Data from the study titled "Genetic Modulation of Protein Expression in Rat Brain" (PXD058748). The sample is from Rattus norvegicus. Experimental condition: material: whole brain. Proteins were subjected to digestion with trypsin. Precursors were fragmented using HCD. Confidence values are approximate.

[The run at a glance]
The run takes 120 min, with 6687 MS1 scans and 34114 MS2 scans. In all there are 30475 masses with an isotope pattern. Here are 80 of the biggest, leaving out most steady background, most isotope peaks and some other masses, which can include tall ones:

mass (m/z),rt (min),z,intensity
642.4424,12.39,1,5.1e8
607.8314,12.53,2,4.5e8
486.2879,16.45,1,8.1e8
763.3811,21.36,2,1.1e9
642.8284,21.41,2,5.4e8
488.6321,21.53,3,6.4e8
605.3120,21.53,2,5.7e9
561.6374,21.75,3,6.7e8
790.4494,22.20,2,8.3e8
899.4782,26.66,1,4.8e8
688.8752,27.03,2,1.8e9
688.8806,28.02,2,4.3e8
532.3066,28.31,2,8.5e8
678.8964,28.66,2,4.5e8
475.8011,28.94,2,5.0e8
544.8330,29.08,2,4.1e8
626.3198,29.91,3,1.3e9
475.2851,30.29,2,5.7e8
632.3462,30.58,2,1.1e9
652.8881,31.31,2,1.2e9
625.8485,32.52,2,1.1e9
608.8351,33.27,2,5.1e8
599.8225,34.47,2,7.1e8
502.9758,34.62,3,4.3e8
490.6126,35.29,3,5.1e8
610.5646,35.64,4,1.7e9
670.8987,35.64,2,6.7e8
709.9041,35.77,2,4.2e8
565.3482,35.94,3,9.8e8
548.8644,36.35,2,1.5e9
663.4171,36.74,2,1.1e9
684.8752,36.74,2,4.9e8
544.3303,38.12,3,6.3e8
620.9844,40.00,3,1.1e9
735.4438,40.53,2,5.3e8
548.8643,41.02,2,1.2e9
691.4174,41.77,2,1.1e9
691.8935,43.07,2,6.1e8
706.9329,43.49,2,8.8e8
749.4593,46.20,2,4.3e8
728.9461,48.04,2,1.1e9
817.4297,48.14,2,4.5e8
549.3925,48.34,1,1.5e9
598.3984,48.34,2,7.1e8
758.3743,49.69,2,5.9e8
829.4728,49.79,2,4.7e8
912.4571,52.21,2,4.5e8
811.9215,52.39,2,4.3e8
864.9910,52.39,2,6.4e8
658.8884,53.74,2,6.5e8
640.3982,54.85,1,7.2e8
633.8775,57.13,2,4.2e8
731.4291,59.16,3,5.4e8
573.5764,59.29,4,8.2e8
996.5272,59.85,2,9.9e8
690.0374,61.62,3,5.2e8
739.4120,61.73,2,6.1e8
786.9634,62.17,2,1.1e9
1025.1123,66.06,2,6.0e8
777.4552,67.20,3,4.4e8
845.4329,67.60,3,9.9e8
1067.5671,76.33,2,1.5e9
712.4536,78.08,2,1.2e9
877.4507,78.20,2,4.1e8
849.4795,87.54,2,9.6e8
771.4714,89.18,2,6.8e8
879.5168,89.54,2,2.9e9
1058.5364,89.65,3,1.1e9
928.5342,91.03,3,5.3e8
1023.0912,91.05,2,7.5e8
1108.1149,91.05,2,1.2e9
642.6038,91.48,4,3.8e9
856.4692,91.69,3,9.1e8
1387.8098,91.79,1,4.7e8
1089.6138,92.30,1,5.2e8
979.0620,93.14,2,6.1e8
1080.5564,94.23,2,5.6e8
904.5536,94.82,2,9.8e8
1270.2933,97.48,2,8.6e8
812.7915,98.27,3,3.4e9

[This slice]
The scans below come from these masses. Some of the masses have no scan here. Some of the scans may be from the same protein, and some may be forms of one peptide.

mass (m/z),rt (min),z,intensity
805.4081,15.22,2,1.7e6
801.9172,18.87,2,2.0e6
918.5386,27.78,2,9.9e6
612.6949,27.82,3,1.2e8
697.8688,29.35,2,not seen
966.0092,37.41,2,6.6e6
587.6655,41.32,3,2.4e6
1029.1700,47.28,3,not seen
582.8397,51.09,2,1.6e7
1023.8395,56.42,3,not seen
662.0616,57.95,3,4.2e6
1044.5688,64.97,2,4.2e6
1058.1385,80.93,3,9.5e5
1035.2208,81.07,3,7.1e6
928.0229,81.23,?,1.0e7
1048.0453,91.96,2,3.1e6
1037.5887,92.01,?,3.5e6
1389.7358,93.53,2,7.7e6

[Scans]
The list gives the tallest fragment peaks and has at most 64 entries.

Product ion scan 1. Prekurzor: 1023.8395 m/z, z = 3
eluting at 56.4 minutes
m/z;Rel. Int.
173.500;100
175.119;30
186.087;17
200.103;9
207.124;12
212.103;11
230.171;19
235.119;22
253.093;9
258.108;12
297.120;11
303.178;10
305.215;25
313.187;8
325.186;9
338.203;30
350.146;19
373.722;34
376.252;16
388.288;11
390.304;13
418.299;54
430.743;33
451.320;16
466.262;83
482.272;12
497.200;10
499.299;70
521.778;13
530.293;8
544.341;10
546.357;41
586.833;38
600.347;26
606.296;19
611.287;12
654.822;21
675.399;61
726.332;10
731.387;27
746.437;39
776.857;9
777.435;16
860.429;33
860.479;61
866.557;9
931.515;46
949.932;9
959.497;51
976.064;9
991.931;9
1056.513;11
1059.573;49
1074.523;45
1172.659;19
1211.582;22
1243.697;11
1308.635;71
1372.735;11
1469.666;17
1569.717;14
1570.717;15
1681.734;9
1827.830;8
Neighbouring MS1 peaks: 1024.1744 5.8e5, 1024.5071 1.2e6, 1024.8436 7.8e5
Assigned peaks:
y1 +R: 175.119
y2 +Q: 303.178
y4 +PV: 499.299
y5 +T: 600.347
y6 +M: 731.387
y7 +E: 860.429
y8 +V: 959.497
y9 +D: 1074.523
y10 +H: 1211.582
y10(2+): 606.296
y11 +P: 1308.635
y11(2+): 654.822
y13 +TC(cam): 1569.717
b1 +(tmtpro)-L: 418.299
b2 +Q: 546.357
b3 +E: 675.399
b4 +A: 746.437
b5 +N: 860.479
b6 +A: 931.515
b7 +Q: 1059.573
b8 +L: 1172.659
b9 +A: 1243.697
b10 +E: 1372.735
y4-NH3: 482.272
y9-H2O: 1056.513
a1: 390.304
AN internal: 186.087
AQ internal: 200.103
PH-CO internal: 207.124
PH internal: 235.119
HD internal: 253.093
QE internal: 258.108
AQL internal: 313.187
PVQ internal: 325.186
PHD internal: 350.146
cleaved tag: 305.215
y13 13C: 1570.717
Best hit: (tmtpro)-LQEANAQLAEQTC(cam)PHDVEMTPVQR [99%]
Protein: Lethal(2) giant larvae protein homolog 1 (Llgl1, Q8K4K5)

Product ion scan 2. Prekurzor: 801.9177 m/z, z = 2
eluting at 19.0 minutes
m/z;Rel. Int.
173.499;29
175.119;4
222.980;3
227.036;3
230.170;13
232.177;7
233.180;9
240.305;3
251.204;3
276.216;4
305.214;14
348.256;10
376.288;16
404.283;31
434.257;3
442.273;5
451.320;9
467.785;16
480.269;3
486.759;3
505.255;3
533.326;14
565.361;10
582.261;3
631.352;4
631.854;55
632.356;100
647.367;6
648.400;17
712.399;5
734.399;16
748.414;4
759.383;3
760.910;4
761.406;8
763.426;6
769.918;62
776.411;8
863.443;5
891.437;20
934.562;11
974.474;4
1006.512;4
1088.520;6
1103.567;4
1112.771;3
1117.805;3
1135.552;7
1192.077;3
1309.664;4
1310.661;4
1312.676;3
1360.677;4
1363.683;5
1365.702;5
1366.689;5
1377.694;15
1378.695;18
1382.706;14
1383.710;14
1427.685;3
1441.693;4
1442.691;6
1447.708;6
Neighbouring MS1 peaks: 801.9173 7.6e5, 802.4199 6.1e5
Assigned peaks:
y1 +K(tmtpro): 451.320
y2 +N: 565.361
y3 +M(ox): 712.399
b1 +(tmtpro)-V: 404.283
b2 +E: 533.326
b3 +N: 647.367
b4 +E: 776.411
b5 +D: 891.437
y3-CH4SO: 648.400
y4-CH4SO: 763.426
y6-CH4SO: 1006.512
y7-CH4SO: 1135.552
b4-NH3: 759.383
b6-CH4SO: 974.474
b7-CH4SO: 1088.520
a1: 376.288
a4: 748.414
a5: 863.443
prec-CH4SO(2+): 769.918
cleaved tag: 305.214
Best hit: (tmtpro)-VENEDM(ox)NK(tmtpro) [99%]
Protein: Septin-2 (Septin2, Q91Y81)

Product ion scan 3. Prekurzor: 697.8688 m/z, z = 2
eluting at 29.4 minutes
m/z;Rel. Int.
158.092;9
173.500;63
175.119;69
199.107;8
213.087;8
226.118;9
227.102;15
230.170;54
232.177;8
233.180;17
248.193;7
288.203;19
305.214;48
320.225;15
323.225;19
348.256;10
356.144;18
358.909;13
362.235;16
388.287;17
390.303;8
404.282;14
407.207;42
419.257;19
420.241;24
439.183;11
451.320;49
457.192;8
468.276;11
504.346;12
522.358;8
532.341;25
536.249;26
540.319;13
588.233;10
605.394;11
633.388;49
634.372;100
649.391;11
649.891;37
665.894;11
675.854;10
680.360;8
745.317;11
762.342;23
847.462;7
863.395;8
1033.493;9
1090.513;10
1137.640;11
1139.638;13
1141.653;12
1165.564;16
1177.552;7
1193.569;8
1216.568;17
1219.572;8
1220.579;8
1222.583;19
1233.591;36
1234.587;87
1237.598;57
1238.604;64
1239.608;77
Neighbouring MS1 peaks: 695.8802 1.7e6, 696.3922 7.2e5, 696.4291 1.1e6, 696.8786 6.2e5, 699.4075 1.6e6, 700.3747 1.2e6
Assigned peaks:
y1 +R: 175.119
y3 +TM: 407.207
y4 +E: 536.249
y6 +PE: 762.342
y7 +T: 863.395
y9 +GL: 1033.493
b1 +(tmtpro)-G: 362.235
b2 +G: 419.257
b3 +L: 532.341
b4 +T: 633.388
y1-NH3: 158.092
y6-NH3: 745.317
a3: 504.346
a4: 605.394
PEE internal: 356.144
TPEE internal: 457.192
PEETM internal: 588.233
cleaved tag: 305.214
Best hit: (tmtpro)-GGLTPEETMR [99%]
Protein: Octanoyl-[acyl-carrier-protein]:protein N-octanoyltransferase LIPT2, mitochondrial (Lipt2, A6I6L6)

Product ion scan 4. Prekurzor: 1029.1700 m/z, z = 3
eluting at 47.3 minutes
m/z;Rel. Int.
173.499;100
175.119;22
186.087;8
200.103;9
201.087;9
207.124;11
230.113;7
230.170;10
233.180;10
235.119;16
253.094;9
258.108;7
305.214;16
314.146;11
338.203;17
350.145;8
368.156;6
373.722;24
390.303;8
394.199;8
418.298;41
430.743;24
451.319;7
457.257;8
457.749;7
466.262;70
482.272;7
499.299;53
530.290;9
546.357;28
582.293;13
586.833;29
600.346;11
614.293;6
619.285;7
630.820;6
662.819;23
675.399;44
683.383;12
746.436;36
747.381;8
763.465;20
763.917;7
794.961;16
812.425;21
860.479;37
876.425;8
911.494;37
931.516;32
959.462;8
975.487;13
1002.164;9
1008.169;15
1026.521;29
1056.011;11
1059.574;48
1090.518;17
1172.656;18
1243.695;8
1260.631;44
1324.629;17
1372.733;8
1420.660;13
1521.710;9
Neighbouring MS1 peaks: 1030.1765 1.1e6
Relative to scan 1, the neutral mass is about 15.99 Da heavier. Recurring here: scan 1's b6, b7, b8, b9, b10, y1, y4 and y5. Moved by the same mass, divided by the ion's charge: scan 1's y6 to 747.381, y7 to 876.425, y8 to 975.487, y9 to 1090.518, y10(2+) to 614.293.
Assigned peaks:
y1 +R: 175.119
y4 +PVQ: 499.299
y5 +T: 600.346
y6 +M(ox): 747.381
y7 +E: 876.425
y8 +V: 975.487
y9 +D: 1090.518
y10(2+) +H: 614.293
y11 +P: 1324.629
y11(2+): 662.819
b1 +(tmtpro)-L: 418.298
b2 +Q: 546.357
b3 +E: 675.399
b4 +A: 746.436
b5 +N: 860.479
b6 +A: 931.516
b7 +Q: 1059.574
b8 +L: 1172.656
b9 +A: 1243.695
b10 +E: 1372.733
b16(2+): 1056.011
y4-NH3: 482.272
y6-CH4SO: 683.383
y7-CH4SO: 812.425
y8-CH4SO: 911.494
y9-CH4SO: 1026.521
y10-CH4SO(2+): 582.293
y11-CH4SO: 1260.631
y11-CH4SO(2+): 630.820
y12-CH4SO: 1420.660
y13-CH4SO: 1521.710
a1: 390.303
AN internal: 186.087
AQ internal: 200.103
EA internal: 201.087
PH-CO internal: 207.124
QT internal: 230.113
PH internal: 235.119
HD internal: 253.094
QE internal: 258.108
NAQ internal: 314.146
PHD internal: 350.145
cleaved tag: 305.214
Best hit: (tmtpro)-LQEANAQLAEQTC(cam)PHDVEM(ox)TPVQR [99%]
Protein: Lethal(2) giant larvae protein homolog 1 (Llgl1, Q8K4K5)

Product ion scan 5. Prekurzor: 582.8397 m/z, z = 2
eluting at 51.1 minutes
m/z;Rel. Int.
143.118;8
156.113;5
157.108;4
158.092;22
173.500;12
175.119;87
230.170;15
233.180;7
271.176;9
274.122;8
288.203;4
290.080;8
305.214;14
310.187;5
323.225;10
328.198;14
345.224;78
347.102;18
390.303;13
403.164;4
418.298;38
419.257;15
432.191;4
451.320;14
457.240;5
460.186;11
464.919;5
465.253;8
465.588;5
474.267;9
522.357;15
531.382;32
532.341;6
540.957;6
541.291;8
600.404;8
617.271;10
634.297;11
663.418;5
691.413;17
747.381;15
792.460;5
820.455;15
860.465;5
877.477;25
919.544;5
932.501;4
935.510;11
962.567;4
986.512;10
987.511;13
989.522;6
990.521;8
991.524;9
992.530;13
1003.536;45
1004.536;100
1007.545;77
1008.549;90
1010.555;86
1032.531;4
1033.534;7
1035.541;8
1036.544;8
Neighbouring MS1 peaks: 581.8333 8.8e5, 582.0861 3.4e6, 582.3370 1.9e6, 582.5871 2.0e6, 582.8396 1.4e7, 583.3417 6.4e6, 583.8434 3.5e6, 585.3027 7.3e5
Assigned peaks:
y1 +R: 175.119
y2 +L: 288.203
y3 +G: 345.224
y4 +E: 474.267
y5 +C(cam): 634.297
y6 +L: 747.381
b1 +(tmtpro)-L: 418.298
b2 +L: 531.382
b3 +C(cam): 691.413
b4 +E: 820.455
b5 +G: 877.477
y1-H2O: 157.108
y1-NH3: 158.092
y2-NH3: 271.176
y3-NH3: 328.198
y4-NH3: 457.240
y5-NH3: 617.271
a1: 390.303
a3: 663.418
a4: 792.460
C(cam)EG internal: 347.102
LC(cam)E internal: 403.164
LC(cam)EG internal: 460.186
cleaved tag: 305.214
Best hit: (tmtpro)-LLC(cam)EGLR [99%]
Protein: Ribonuclease inhibitor (Rnh1, P29315)

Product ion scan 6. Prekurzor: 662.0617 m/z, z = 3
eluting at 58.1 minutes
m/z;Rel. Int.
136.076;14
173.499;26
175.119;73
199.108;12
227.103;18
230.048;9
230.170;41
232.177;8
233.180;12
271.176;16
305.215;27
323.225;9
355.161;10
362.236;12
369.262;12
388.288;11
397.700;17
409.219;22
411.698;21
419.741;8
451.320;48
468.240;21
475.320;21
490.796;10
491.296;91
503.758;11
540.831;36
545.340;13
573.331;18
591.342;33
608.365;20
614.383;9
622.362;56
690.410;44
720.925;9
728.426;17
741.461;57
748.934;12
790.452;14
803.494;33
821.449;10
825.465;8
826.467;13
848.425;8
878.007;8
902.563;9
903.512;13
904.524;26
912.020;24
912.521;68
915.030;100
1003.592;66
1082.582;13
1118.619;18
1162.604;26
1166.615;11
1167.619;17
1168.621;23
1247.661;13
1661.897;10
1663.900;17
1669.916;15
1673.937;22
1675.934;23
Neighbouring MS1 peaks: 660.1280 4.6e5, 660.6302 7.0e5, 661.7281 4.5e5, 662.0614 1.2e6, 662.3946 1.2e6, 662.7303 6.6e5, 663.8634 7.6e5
Assigned peaks:
y1 +R: 175.119
y5: 545.340
y7 +PV: 741.461
y8 +Y: 904.524
y9 +V: 1003.592
y10 +D: 1118.619
y11 +E: 1247.661
b1(2+) +(tmtpro)-K(tmtpro): 369.262
b3(2+) +ED: 491.296
b4(2+) +V: 540.831
b5(2+) +Y: 622.362
b8(2+) +PVG: 748.934
y2-NH3: 271.176
b9-H2O(2+): 790.452
imm(Y): 136.076
cleaved tag: 305.215
Best hit: (tmtpro)-K(tmtpro)EDVYPVGTVLR [99%]
Protein: C4b-binding protein alpha chain (C4bpa, Q63514)

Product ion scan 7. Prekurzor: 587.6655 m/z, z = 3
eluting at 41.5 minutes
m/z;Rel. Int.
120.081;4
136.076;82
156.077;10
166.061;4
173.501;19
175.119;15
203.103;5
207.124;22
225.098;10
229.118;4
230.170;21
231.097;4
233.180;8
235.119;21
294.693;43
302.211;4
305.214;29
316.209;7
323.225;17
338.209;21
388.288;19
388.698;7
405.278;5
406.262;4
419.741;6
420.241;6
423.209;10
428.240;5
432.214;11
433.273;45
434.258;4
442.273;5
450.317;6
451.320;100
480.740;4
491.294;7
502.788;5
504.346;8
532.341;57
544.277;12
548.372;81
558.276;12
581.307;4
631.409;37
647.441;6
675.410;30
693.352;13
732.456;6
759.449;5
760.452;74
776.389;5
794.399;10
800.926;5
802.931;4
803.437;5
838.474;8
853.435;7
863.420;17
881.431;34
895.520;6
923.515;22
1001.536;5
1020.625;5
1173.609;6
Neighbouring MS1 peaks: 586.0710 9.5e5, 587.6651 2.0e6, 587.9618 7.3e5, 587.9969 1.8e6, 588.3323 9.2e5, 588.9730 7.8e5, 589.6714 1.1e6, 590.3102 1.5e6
Assigned peaks:
y1 +K(tmtpro): 451.320
y2(2+) +H: 294.693
y3 +S: 675.410
y3(2+): 338.209
y4 +Y: 838.474
y4(2+): 419.741
y5 +Y: 1001.536
b1 +(tmtpro)-Q: 433.273
b2 +V: 532.341
b3 +V: 631.409
b4 +E: 760.452
b5 +Y: 923.515
b7 +YS: 1173.609
a1: 405.278
a2: 504.346
a4: 732.456
a5: 895.520
SH internal: 225.098
VE internal: 229.118
imm(Y): 136.076
cleaved tag: 305.214
y4(2+) 13C: 420.241
Best hit: (tmtpro)-QVVEYYSHK(tmtpro) [99%]
Protein: Copine-7 (Cpne7, H1UBN0)

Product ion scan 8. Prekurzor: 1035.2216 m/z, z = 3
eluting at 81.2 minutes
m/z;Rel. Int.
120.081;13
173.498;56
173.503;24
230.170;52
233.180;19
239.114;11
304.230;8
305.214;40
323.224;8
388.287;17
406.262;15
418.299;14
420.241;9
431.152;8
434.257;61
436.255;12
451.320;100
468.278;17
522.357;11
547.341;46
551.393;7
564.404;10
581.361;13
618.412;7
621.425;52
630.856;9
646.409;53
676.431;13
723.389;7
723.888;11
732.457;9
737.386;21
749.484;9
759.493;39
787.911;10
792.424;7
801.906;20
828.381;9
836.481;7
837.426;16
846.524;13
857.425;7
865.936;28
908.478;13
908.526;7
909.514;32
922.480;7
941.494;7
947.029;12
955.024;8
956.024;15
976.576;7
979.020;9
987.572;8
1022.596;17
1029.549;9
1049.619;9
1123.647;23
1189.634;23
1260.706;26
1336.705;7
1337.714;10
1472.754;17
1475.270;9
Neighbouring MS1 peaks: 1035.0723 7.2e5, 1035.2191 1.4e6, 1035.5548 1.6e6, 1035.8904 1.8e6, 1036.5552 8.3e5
Assigned peaks:
y1 +K(tmtpro): 451.320
y2 +L: 564.404
y3 +G: 621.425
y4 +Q: 749.484
y5 +C(cam): 909.514
y6 +L: 1022.596
y7 +T: 1123.647
y8 +H: 1260.706
y8(2+): 630.856
b1 +(tmtpro)-E: 434.257
b2 +L: 547.341
b3 +V: 646.409
b4 +L: 759.493
b5 +S: 846.524
b8 +NND: 1189.634
b9 +F: 1336.705
b10(2+) +H: 737.386
b11(2+) +E: 801.906
b12(2+) +A: 837.426
b13(2+) +G: 865.936
b14(2+) +I: 922.480
y4-NH3: 732.457
b13-NH3(2+): 857.425
a1: 406.262
a3: 618.412
prec-NH3(3+): 1029.549
HT internal: 239.114
SNND internal: 431.152
imm(F): 120.081
cleaved tag: 305.214
b9 13C: 1337.714
Best hit: (tmtpro)-ELVLSNNDFHEAGIHTLC(cam)QGLK(tmtpro) [99%]
Protein: Ribonuclease inhibitor (Rnh1, P29315)

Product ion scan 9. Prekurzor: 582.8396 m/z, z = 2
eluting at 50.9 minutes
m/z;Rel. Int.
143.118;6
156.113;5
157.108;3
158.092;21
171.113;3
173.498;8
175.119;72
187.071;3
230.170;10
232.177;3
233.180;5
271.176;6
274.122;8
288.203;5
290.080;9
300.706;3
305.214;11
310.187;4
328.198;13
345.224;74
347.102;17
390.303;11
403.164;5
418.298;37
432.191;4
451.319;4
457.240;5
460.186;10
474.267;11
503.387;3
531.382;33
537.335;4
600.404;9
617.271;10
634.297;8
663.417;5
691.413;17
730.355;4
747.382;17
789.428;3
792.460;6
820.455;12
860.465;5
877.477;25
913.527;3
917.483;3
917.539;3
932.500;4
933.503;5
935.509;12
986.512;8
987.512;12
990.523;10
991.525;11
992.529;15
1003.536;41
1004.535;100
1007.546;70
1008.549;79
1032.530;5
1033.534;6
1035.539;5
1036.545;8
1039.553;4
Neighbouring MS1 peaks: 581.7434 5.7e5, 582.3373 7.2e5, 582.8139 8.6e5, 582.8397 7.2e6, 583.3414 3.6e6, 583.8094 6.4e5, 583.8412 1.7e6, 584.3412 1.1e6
The same precursor as scan 5 and at about the same time. Shared peaks include scan 5's b4, b5, y1, y2, y3, y4, y5 and y6.
Assigned peaks:
y1 +R: 175.119
y2 +L: 288.203
y3 +G: 345.224
y4 +E: 474.267
y5 +C(cam): 634.297
y6 +L: 747.382
b1 +(tmtpro)-L: 418.298
b2 +L: 531.382
b3 +C(cam): 691.413
b4 +E: 820.455
b5 +G: 877.477
y1-H2O: 157.108
y1-NH3: 158.092
y2-NH3: 271.176
y3-NH3: 328.198
y4-NH3: 457.240
y5-NH3: 617.271
y6-NH3: 730.355
a1: 390.303
a2: 503.387
a3: 663.417
a4: 792.460
GL-CO internal: 143.118
GL internal: 171.113
EG internal: 187.071
LC(cam) internal: 274.122
C(cam)E internal: 290.080
C(cam)EG internal: 347.102
LC(cam)E internal: 403.164
LC(cam)EG internal: 460.186
cleaved tag: 305.214
Best hit: (tmtpro)-LLC(cam)EGLR [99%]
Protein: Ribonuclease inhibitor (Rnh1, P29315)

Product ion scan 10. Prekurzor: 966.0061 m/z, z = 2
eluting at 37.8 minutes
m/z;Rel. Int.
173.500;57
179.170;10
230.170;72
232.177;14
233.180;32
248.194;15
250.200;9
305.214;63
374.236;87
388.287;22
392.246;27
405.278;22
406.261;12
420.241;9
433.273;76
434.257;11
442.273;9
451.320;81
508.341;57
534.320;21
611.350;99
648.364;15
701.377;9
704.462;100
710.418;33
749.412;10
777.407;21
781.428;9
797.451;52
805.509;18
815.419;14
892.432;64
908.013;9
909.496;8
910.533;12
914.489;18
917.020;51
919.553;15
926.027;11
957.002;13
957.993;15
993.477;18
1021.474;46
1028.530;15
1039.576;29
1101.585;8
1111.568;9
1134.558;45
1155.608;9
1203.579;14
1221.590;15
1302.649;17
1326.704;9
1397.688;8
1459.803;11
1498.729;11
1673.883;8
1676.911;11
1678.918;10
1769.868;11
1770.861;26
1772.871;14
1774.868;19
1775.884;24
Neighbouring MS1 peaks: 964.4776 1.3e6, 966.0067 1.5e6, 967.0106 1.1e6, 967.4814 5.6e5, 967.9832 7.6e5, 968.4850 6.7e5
Assigned peaks:
y1 +K(tmtpro): 451.320
y2 +C(cam): 611.350
y3 +V: 710.418
y4 +S: 797.451
y5 +L: 910.533
y6 +E: 1039.576
y9 +NED: 1397.688
y10 +T: 1498.729
b1 +(tmtpro)-Q: 433.273
b2 +T: 534.320
b3 +N: 648.364
b4 +E: 777.407
b5 +D: 892.432
b6 +E: 1021.474
b7 +L: 1134.558
b8 +S: 1221.590
b8-H2O: 1203.579
b9-H2O: 1302.649
a1: 405.278
a4: 749.412
a6: 993.477
prec-H2O(2+): 957.002
cleaved tag: 305.214
Best hit: (tmtpro)-QTNEDELSVC(cam)K(tmtpro) [99%]
Protein: Rho guanine nucleotide exchange factor 6 (Arhgef6, Q5XXR3)

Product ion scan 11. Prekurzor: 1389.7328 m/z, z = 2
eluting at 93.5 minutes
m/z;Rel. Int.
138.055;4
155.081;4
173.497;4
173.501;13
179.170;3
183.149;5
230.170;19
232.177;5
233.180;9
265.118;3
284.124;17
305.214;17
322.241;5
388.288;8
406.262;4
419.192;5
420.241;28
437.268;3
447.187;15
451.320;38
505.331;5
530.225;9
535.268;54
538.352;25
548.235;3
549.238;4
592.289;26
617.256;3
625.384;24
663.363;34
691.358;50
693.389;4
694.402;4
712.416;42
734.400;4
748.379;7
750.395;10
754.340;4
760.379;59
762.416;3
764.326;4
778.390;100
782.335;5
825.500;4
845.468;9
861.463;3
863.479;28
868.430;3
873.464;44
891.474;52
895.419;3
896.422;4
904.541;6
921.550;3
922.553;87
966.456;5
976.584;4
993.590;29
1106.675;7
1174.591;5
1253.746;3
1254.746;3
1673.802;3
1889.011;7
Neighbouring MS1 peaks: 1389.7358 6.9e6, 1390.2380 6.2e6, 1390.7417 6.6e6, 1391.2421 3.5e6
Assigned peaks:
y1 +K(tmtpro): 451.320
y2 +S: 538.352
y3 +S: 625.384
y4 +S: 712.416
y5 +I: 825.500
y6 +P: 922.553
y7 +A: 993.590
y8 +L: 1106.675
y9 +F: 1253.746
b1 +(tmtpro)-D: 420.241
b2 +D: 535.268
b3 +G: 592.289
b4 +V: 691.358
b5 +S: 778.390
b6 +I: 891.474
b9 +PGE: 1174.591
y4-H2O: 694.402
y6-H2O: 904.541
b5-H2O: 760.379
b6-H2O: 873.464
a4: 663.363
a5: 750.395
a6: 863.479
PG internal: 155.081
YT internal: 265.118
PGE internal: 284.124
PGEY internal: 447.187
PGEYT internal: 548.235
cleaved tag: 305.214
y9 13C: 1254.746
Best hit: (tmtpro)-DDGVSIPGEYTSFLAPISSSK(tmtpro) [99%]
Protein: Protein arginine N-methyltransferase 5 (Prmt5, A6KGU5)

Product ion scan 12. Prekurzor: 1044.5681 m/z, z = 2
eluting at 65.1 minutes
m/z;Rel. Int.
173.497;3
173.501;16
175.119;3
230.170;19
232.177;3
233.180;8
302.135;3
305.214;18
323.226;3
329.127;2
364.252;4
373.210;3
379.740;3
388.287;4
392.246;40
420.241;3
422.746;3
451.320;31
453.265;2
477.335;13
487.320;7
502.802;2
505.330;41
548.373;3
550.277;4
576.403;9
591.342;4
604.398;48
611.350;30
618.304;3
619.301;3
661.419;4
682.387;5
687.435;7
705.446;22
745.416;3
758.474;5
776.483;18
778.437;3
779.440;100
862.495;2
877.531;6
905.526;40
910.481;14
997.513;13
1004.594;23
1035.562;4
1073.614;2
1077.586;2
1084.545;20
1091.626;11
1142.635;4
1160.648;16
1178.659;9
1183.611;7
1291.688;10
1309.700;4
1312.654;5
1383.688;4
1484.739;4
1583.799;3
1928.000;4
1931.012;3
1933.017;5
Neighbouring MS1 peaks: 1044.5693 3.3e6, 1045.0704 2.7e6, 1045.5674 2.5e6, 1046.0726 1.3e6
Assigned peaks:
y1 +K(tmtpro): 451.320
y2 +C(cam): 611.350
y3 +A: 682.387
y4 +P: 779.440
y5 +M: 910.481
y6 +S: 997.513
y7 +S: 1084.545
y8 +V: 1183.611
y9 +E: 1312.654
y10 +A: 1383.688
y11 +T: 1484.739
y12 +V: 1583.799
b1 +(tmtpro)-S: 392.246
b2 +I: 505.330
b3 +V: 604.398
b4 +T: 705.446
b5 +A: 776.483
b6 +E: 905.526
b7 +V: 1004.594
b8 +S: 1091.626
b9 +S: 1178.659
b10 +M: 1309.700
b2-H2O: 487.320
b4-H2O: 687.435
b5-H2O: 758.474
b8-H2O: 1073.614
b9-H2O: 1160.648
b10-H2O: 1291.688
a1: 364.252
a2: 477.335
a3: 576.403
a6: 877.531
prec-H2O(2+): 1035.562
TAE internal: 302.135
PAC(cam) internal: 329.127
cleaved tag: 305.214
Best hit: (tmtpro)-SIVTAEVSSMPAC(cam)K(tmtpro) [99%]
Protein: Trafficking protein particle complex subunit 6B (Trappc6b, D3ZES2)

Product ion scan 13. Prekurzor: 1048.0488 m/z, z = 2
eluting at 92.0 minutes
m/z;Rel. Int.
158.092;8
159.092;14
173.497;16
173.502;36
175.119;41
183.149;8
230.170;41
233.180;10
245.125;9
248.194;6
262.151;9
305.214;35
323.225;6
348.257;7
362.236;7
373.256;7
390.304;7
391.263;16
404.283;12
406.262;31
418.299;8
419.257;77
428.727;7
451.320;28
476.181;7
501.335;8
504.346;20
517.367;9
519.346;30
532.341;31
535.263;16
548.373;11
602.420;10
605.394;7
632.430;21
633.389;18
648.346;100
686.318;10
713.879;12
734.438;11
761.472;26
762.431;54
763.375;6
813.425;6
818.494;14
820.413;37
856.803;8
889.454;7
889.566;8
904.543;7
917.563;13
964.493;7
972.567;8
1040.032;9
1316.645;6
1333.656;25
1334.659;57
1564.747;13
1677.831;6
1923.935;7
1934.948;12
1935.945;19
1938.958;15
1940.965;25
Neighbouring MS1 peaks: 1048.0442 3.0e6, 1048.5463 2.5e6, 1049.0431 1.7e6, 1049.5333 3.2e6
Assigned peaks:
y1 +R: 175.119
y2 +S: 262.151
y4 +SW: 535.263
y5 +I: 648.346
y6 +D: 763.375
y11: 1333.656
b1 +(tmtpro)-N: 419.257
b2 +I: 532.341
b3 +T: 633.389
b4 +E: 762.431
b6 +PL: 972.567
y1-NH3: 158.092
y2-NH3: 245.125
a1: 391.263
a2: 504.346
a3: 605.394
a4: 734.438
C(cam)SLD internal: 476.181
PLC(cam)SLD internal: 686.318
imm(W): 159.092
cleaved tag: 305.214
Best hit: (tmtpro)-NITEPLC(cam)SLDISWSR [90%]
Protein: a variant or close relative of Lethal(2) giant larvae protein homolog 1 (Llgl1, Q8K4K5)

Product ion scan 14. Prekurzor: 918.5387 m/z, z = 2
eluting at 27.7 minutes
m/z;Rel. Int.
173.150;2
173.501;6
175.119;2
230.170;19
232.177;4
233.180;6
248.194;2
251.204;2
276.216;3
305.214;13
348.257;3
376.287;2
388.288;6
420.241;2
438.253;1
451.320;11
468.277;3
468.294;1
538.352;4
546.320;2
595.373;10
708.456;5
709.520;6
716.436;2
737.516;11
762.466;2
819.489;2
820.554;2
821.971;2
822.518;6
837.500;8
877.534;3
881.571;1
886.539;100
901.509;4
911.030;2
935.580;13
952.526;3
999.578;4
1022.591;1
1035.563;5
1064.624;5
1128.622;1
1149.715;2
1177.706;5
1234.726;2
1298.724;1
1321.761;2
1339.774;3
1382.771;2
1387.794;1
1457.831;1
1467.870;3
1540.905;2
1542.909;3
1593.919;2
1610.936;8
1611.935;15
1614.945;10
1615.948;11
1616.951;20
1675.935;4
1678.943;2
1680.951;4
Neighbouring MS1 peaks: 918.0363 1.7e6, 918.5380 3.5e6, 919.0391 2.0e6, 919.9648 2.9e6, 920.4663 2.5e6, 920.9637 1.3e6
Assigned peaks:
y1 +K(tmtpro): 451.320
y2 +S: 538.352
y3 +G: 595.373
y4 +L: 708.456
y5 +E: 837.500
y6 +D: 952.526
b1 +(tmtpro)-K(tmtpro): 737.516
b3 +M(ox)D: 999.578
b4 +E: 1128.622
b6 +LG: 1298.724
y5-H2O: 819.489
y7-CH4SO: 1035.563
b2-CH4SO: 820.554
b3-CH4SO: 935.580
b4-CH4SO: 1064.624
b5-CH4SO: 1177.706
b6-CH4SO: 1234.726
b7-CH4SO: 1321.761
a1: 709.520
prec-CH4SO(2+): 886.539
cleaved tag: 305.214
Best hit: (tmtpro)-K(tmtpro)M(ox)DELGSK(tmtpro) [99%]
Protein: Claudin-11 (Cldn11, Q99P82)

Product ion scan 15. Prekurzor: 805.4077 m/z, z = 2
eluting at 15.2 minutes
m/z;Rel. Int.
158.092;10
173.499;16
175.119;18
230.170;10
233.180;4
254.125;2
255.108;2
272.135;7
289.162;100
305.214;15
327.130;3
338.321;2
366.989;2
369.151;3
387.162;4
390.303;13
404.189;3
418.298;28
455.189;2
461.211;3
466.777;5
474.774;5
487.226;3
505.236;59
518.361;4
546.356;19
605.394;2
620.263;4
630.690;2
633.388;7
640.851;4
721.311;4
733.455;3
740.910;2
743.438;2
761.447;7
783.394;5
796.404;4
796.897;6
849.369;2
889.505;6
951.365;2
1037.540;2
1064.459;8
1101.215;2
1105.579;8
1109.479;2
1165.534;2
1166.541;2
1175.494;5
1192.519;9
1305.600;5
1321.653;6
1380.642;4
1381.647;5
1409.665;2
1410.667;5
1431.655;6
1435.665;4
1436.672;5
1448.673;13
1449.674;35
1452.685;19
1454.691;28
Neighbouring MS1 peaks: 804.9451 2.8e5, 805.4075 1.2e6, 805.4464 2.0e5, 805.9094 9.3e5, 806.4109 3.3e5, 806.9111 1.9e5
Assigned peaks:
y1 +R: 175.119
y3 +GG: 289.162
y4 +D: 404.189
y5 +T: 505.236
y6 +D: 620.263
y7 +T: 721.311
y8 +Q: 849.369
y10 +SQ: 1064.459
y11 +Q: 1192.519
b1 +(tmtpro)-L: 418.298
b2 +Q: 546.356
b3 +S: 633.388
b4 +Q: 761.447
b5 +Q: 889.505
b7 +TD: 1105.579
b9 +TD: 1321.653
y1-NH3: 158.092
y3-NH3: 272.135
y4-NH3: 387.162
y5-H2O: 487.226
y11-NH3: 1175.494
b4-H2O: 743.438
a1: 390.303
a2: 518.361
a3: 605.394
a4: 733.455
prec-H2O(2+): 796.404
prec-NH3(2+): 796.897
cleaved tag: 305.214
Best hit: (tmtpro)-LQSQQTDTDGGR [99%]
Protein: WD repeat-containing protein 44 (Wdr44, Q9R037)

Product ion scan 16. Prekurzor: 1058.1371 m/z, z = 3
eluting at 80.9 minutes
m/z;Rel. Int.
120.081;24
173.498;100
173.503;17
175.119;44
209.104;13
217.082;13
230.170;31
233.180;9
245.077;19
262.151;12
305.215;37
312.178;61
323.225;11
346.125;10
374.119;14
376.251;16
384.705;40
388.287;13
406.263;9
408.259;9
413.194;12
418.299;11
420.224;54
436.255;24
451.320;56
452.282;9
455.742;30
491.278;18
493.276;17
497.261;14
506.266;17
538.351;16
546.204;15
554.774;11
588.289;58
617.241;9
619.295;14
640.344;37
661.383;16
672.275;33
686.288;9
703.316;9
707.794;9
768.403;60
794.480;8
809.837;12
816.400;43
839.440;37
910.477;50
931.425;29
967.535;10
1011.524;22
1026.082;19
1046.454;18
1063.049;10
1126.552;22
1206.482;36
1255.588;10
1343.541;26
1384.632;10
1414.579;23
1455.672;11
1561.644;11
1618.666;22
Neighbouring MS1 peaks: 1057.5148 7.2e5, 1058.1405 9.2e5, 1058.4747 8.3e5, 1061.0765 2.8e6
Assigned peaks:
y1 +R: 175.119
y2 +H: 312.178
y4 +FE: 588.289
y5 +D: 703.316
y6 +L: 816.400
y7 +D: 931.425
y8 +D: 1046.454
y9 +C(cam): 1206.482
y10 +H: 1343.541
y10(2+): 672.275
y11 +A: 1414.579
y11(2+): 707.794
y12 +F: 1561.644
y13 +G: 1618.666
y13(2+): 809.837
b1 +(tmtpro)-M: 436.255
b2 +G: 493.276
b3 +F: 640.344
b4 +Q: 768.403
b5 +A: 839.440
b6 +A: 910.477
b7 +T: 1011.524
b8 +D: 1126.552
b9 +E: 1255.588
b10 +E: 1384.632
b11 +A: 1455.672
y5-NH3: 686.288
a1: 408.259
AH internal: 209.104
TD internal: 217.082
DE internal: 245.077
TDE internal: 346.125
DEE internal: 374.119
GFAH internal: 413.194
imm(F): 120.081
cleaved tag: 305.215
Best hit: (tmtpro)-MGFQAATDEEAVGFAHC(cam)DDLDFEHR [99%]
Protein: Vesicular inhibitory amino acid transporter (Slc32a1, O35458)

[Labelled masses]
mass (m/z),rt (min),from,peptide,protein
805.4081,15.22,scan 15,(tmtpro)-LQSQQTDTDGGR,Wdr44
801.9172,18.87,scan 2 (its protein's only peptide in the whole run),(tmtpro)-VENEDM(ox)NK(tmtpro),Septin2 (rests on one peptide)
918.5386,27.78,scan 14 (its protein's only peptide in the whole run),(tmtpro)-K(tmtpro)M(ox)DELGSK(tmtpro),Cldn11 (rests on one peptide)
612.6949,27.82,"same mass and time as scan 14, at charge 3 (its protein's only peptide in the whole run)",(tmtpro)-K(tmtpro)M(ox)DELGSK(tmtpro),Cldn11 (rests on one peptide)
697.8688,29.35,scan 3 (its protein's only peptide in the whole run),(tmtpro)-GGLTPEETMR,Lipt2 (rests on one peptide)
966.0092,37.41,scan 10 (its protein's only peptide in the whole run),(tmtpro)-QTNEDELSVC(cam)K(tmtpro),Arhgef6 (rests on one peptide)
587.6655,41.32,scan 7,(tmtpro)-QVVEYYSHK(tmtpro),Cpne7
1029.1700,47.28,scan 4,(tmtpro)-LQEANAQLAEQTC(cam)PHDVEM(ox)TPVQR,Llgl1
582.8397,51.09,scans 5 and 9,(tmtpro)-LLC(cam)EGLR,Rnh1
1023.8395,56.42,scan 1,(tmtpro)-LQEANAQLAEQTC(cam)PHDVEMTPVQR,Llgl1
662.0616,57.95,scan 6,(tmtpro)-K(tmtpro)EDVYPVGTVLR,C4bpa
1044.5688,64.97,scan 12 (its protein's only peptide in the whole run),(tmtpro)-SIVTAEVSSMPAC(cam)K(tmtpro),Trappc6b (rests on one peptide)
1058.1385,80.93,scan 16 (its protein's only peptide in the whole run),(tmtpro)-MGFQAATDEEAVGFAHC(cam)DDLDFEHR,Slc32a1 (rests on one peptide)
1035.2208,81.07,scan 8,(tmtpro)-ELVLSNNDFHEAGIHTLC(cam)QGLK(tmtpro),Rnh1
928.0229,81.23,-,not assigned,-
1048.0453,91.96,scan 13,(tmtpro)-NITEPLC(cam)SLDISWSR,a variant or close relative of Llgl1
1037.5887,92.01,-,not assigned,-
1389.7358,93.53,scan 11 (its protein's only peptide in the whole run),(tmtpro)-DDGVSIPGEYTSFLAPISSSK(tmtpro),Prmt5 (rests on one peptide)

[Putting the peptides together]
- Scans 1, 4 and 13: 2 peptides of Lethal(2) giant larvae protein homolog 1 (Llgl1, Q8K4K5) or of its close relatives.
- Scans 5, 8 and 9: 2 peptides of Ribonuclease inhibitor (Rnh1, P29315). These scans cover residues 127-133 and 169-190 of its 456 residues.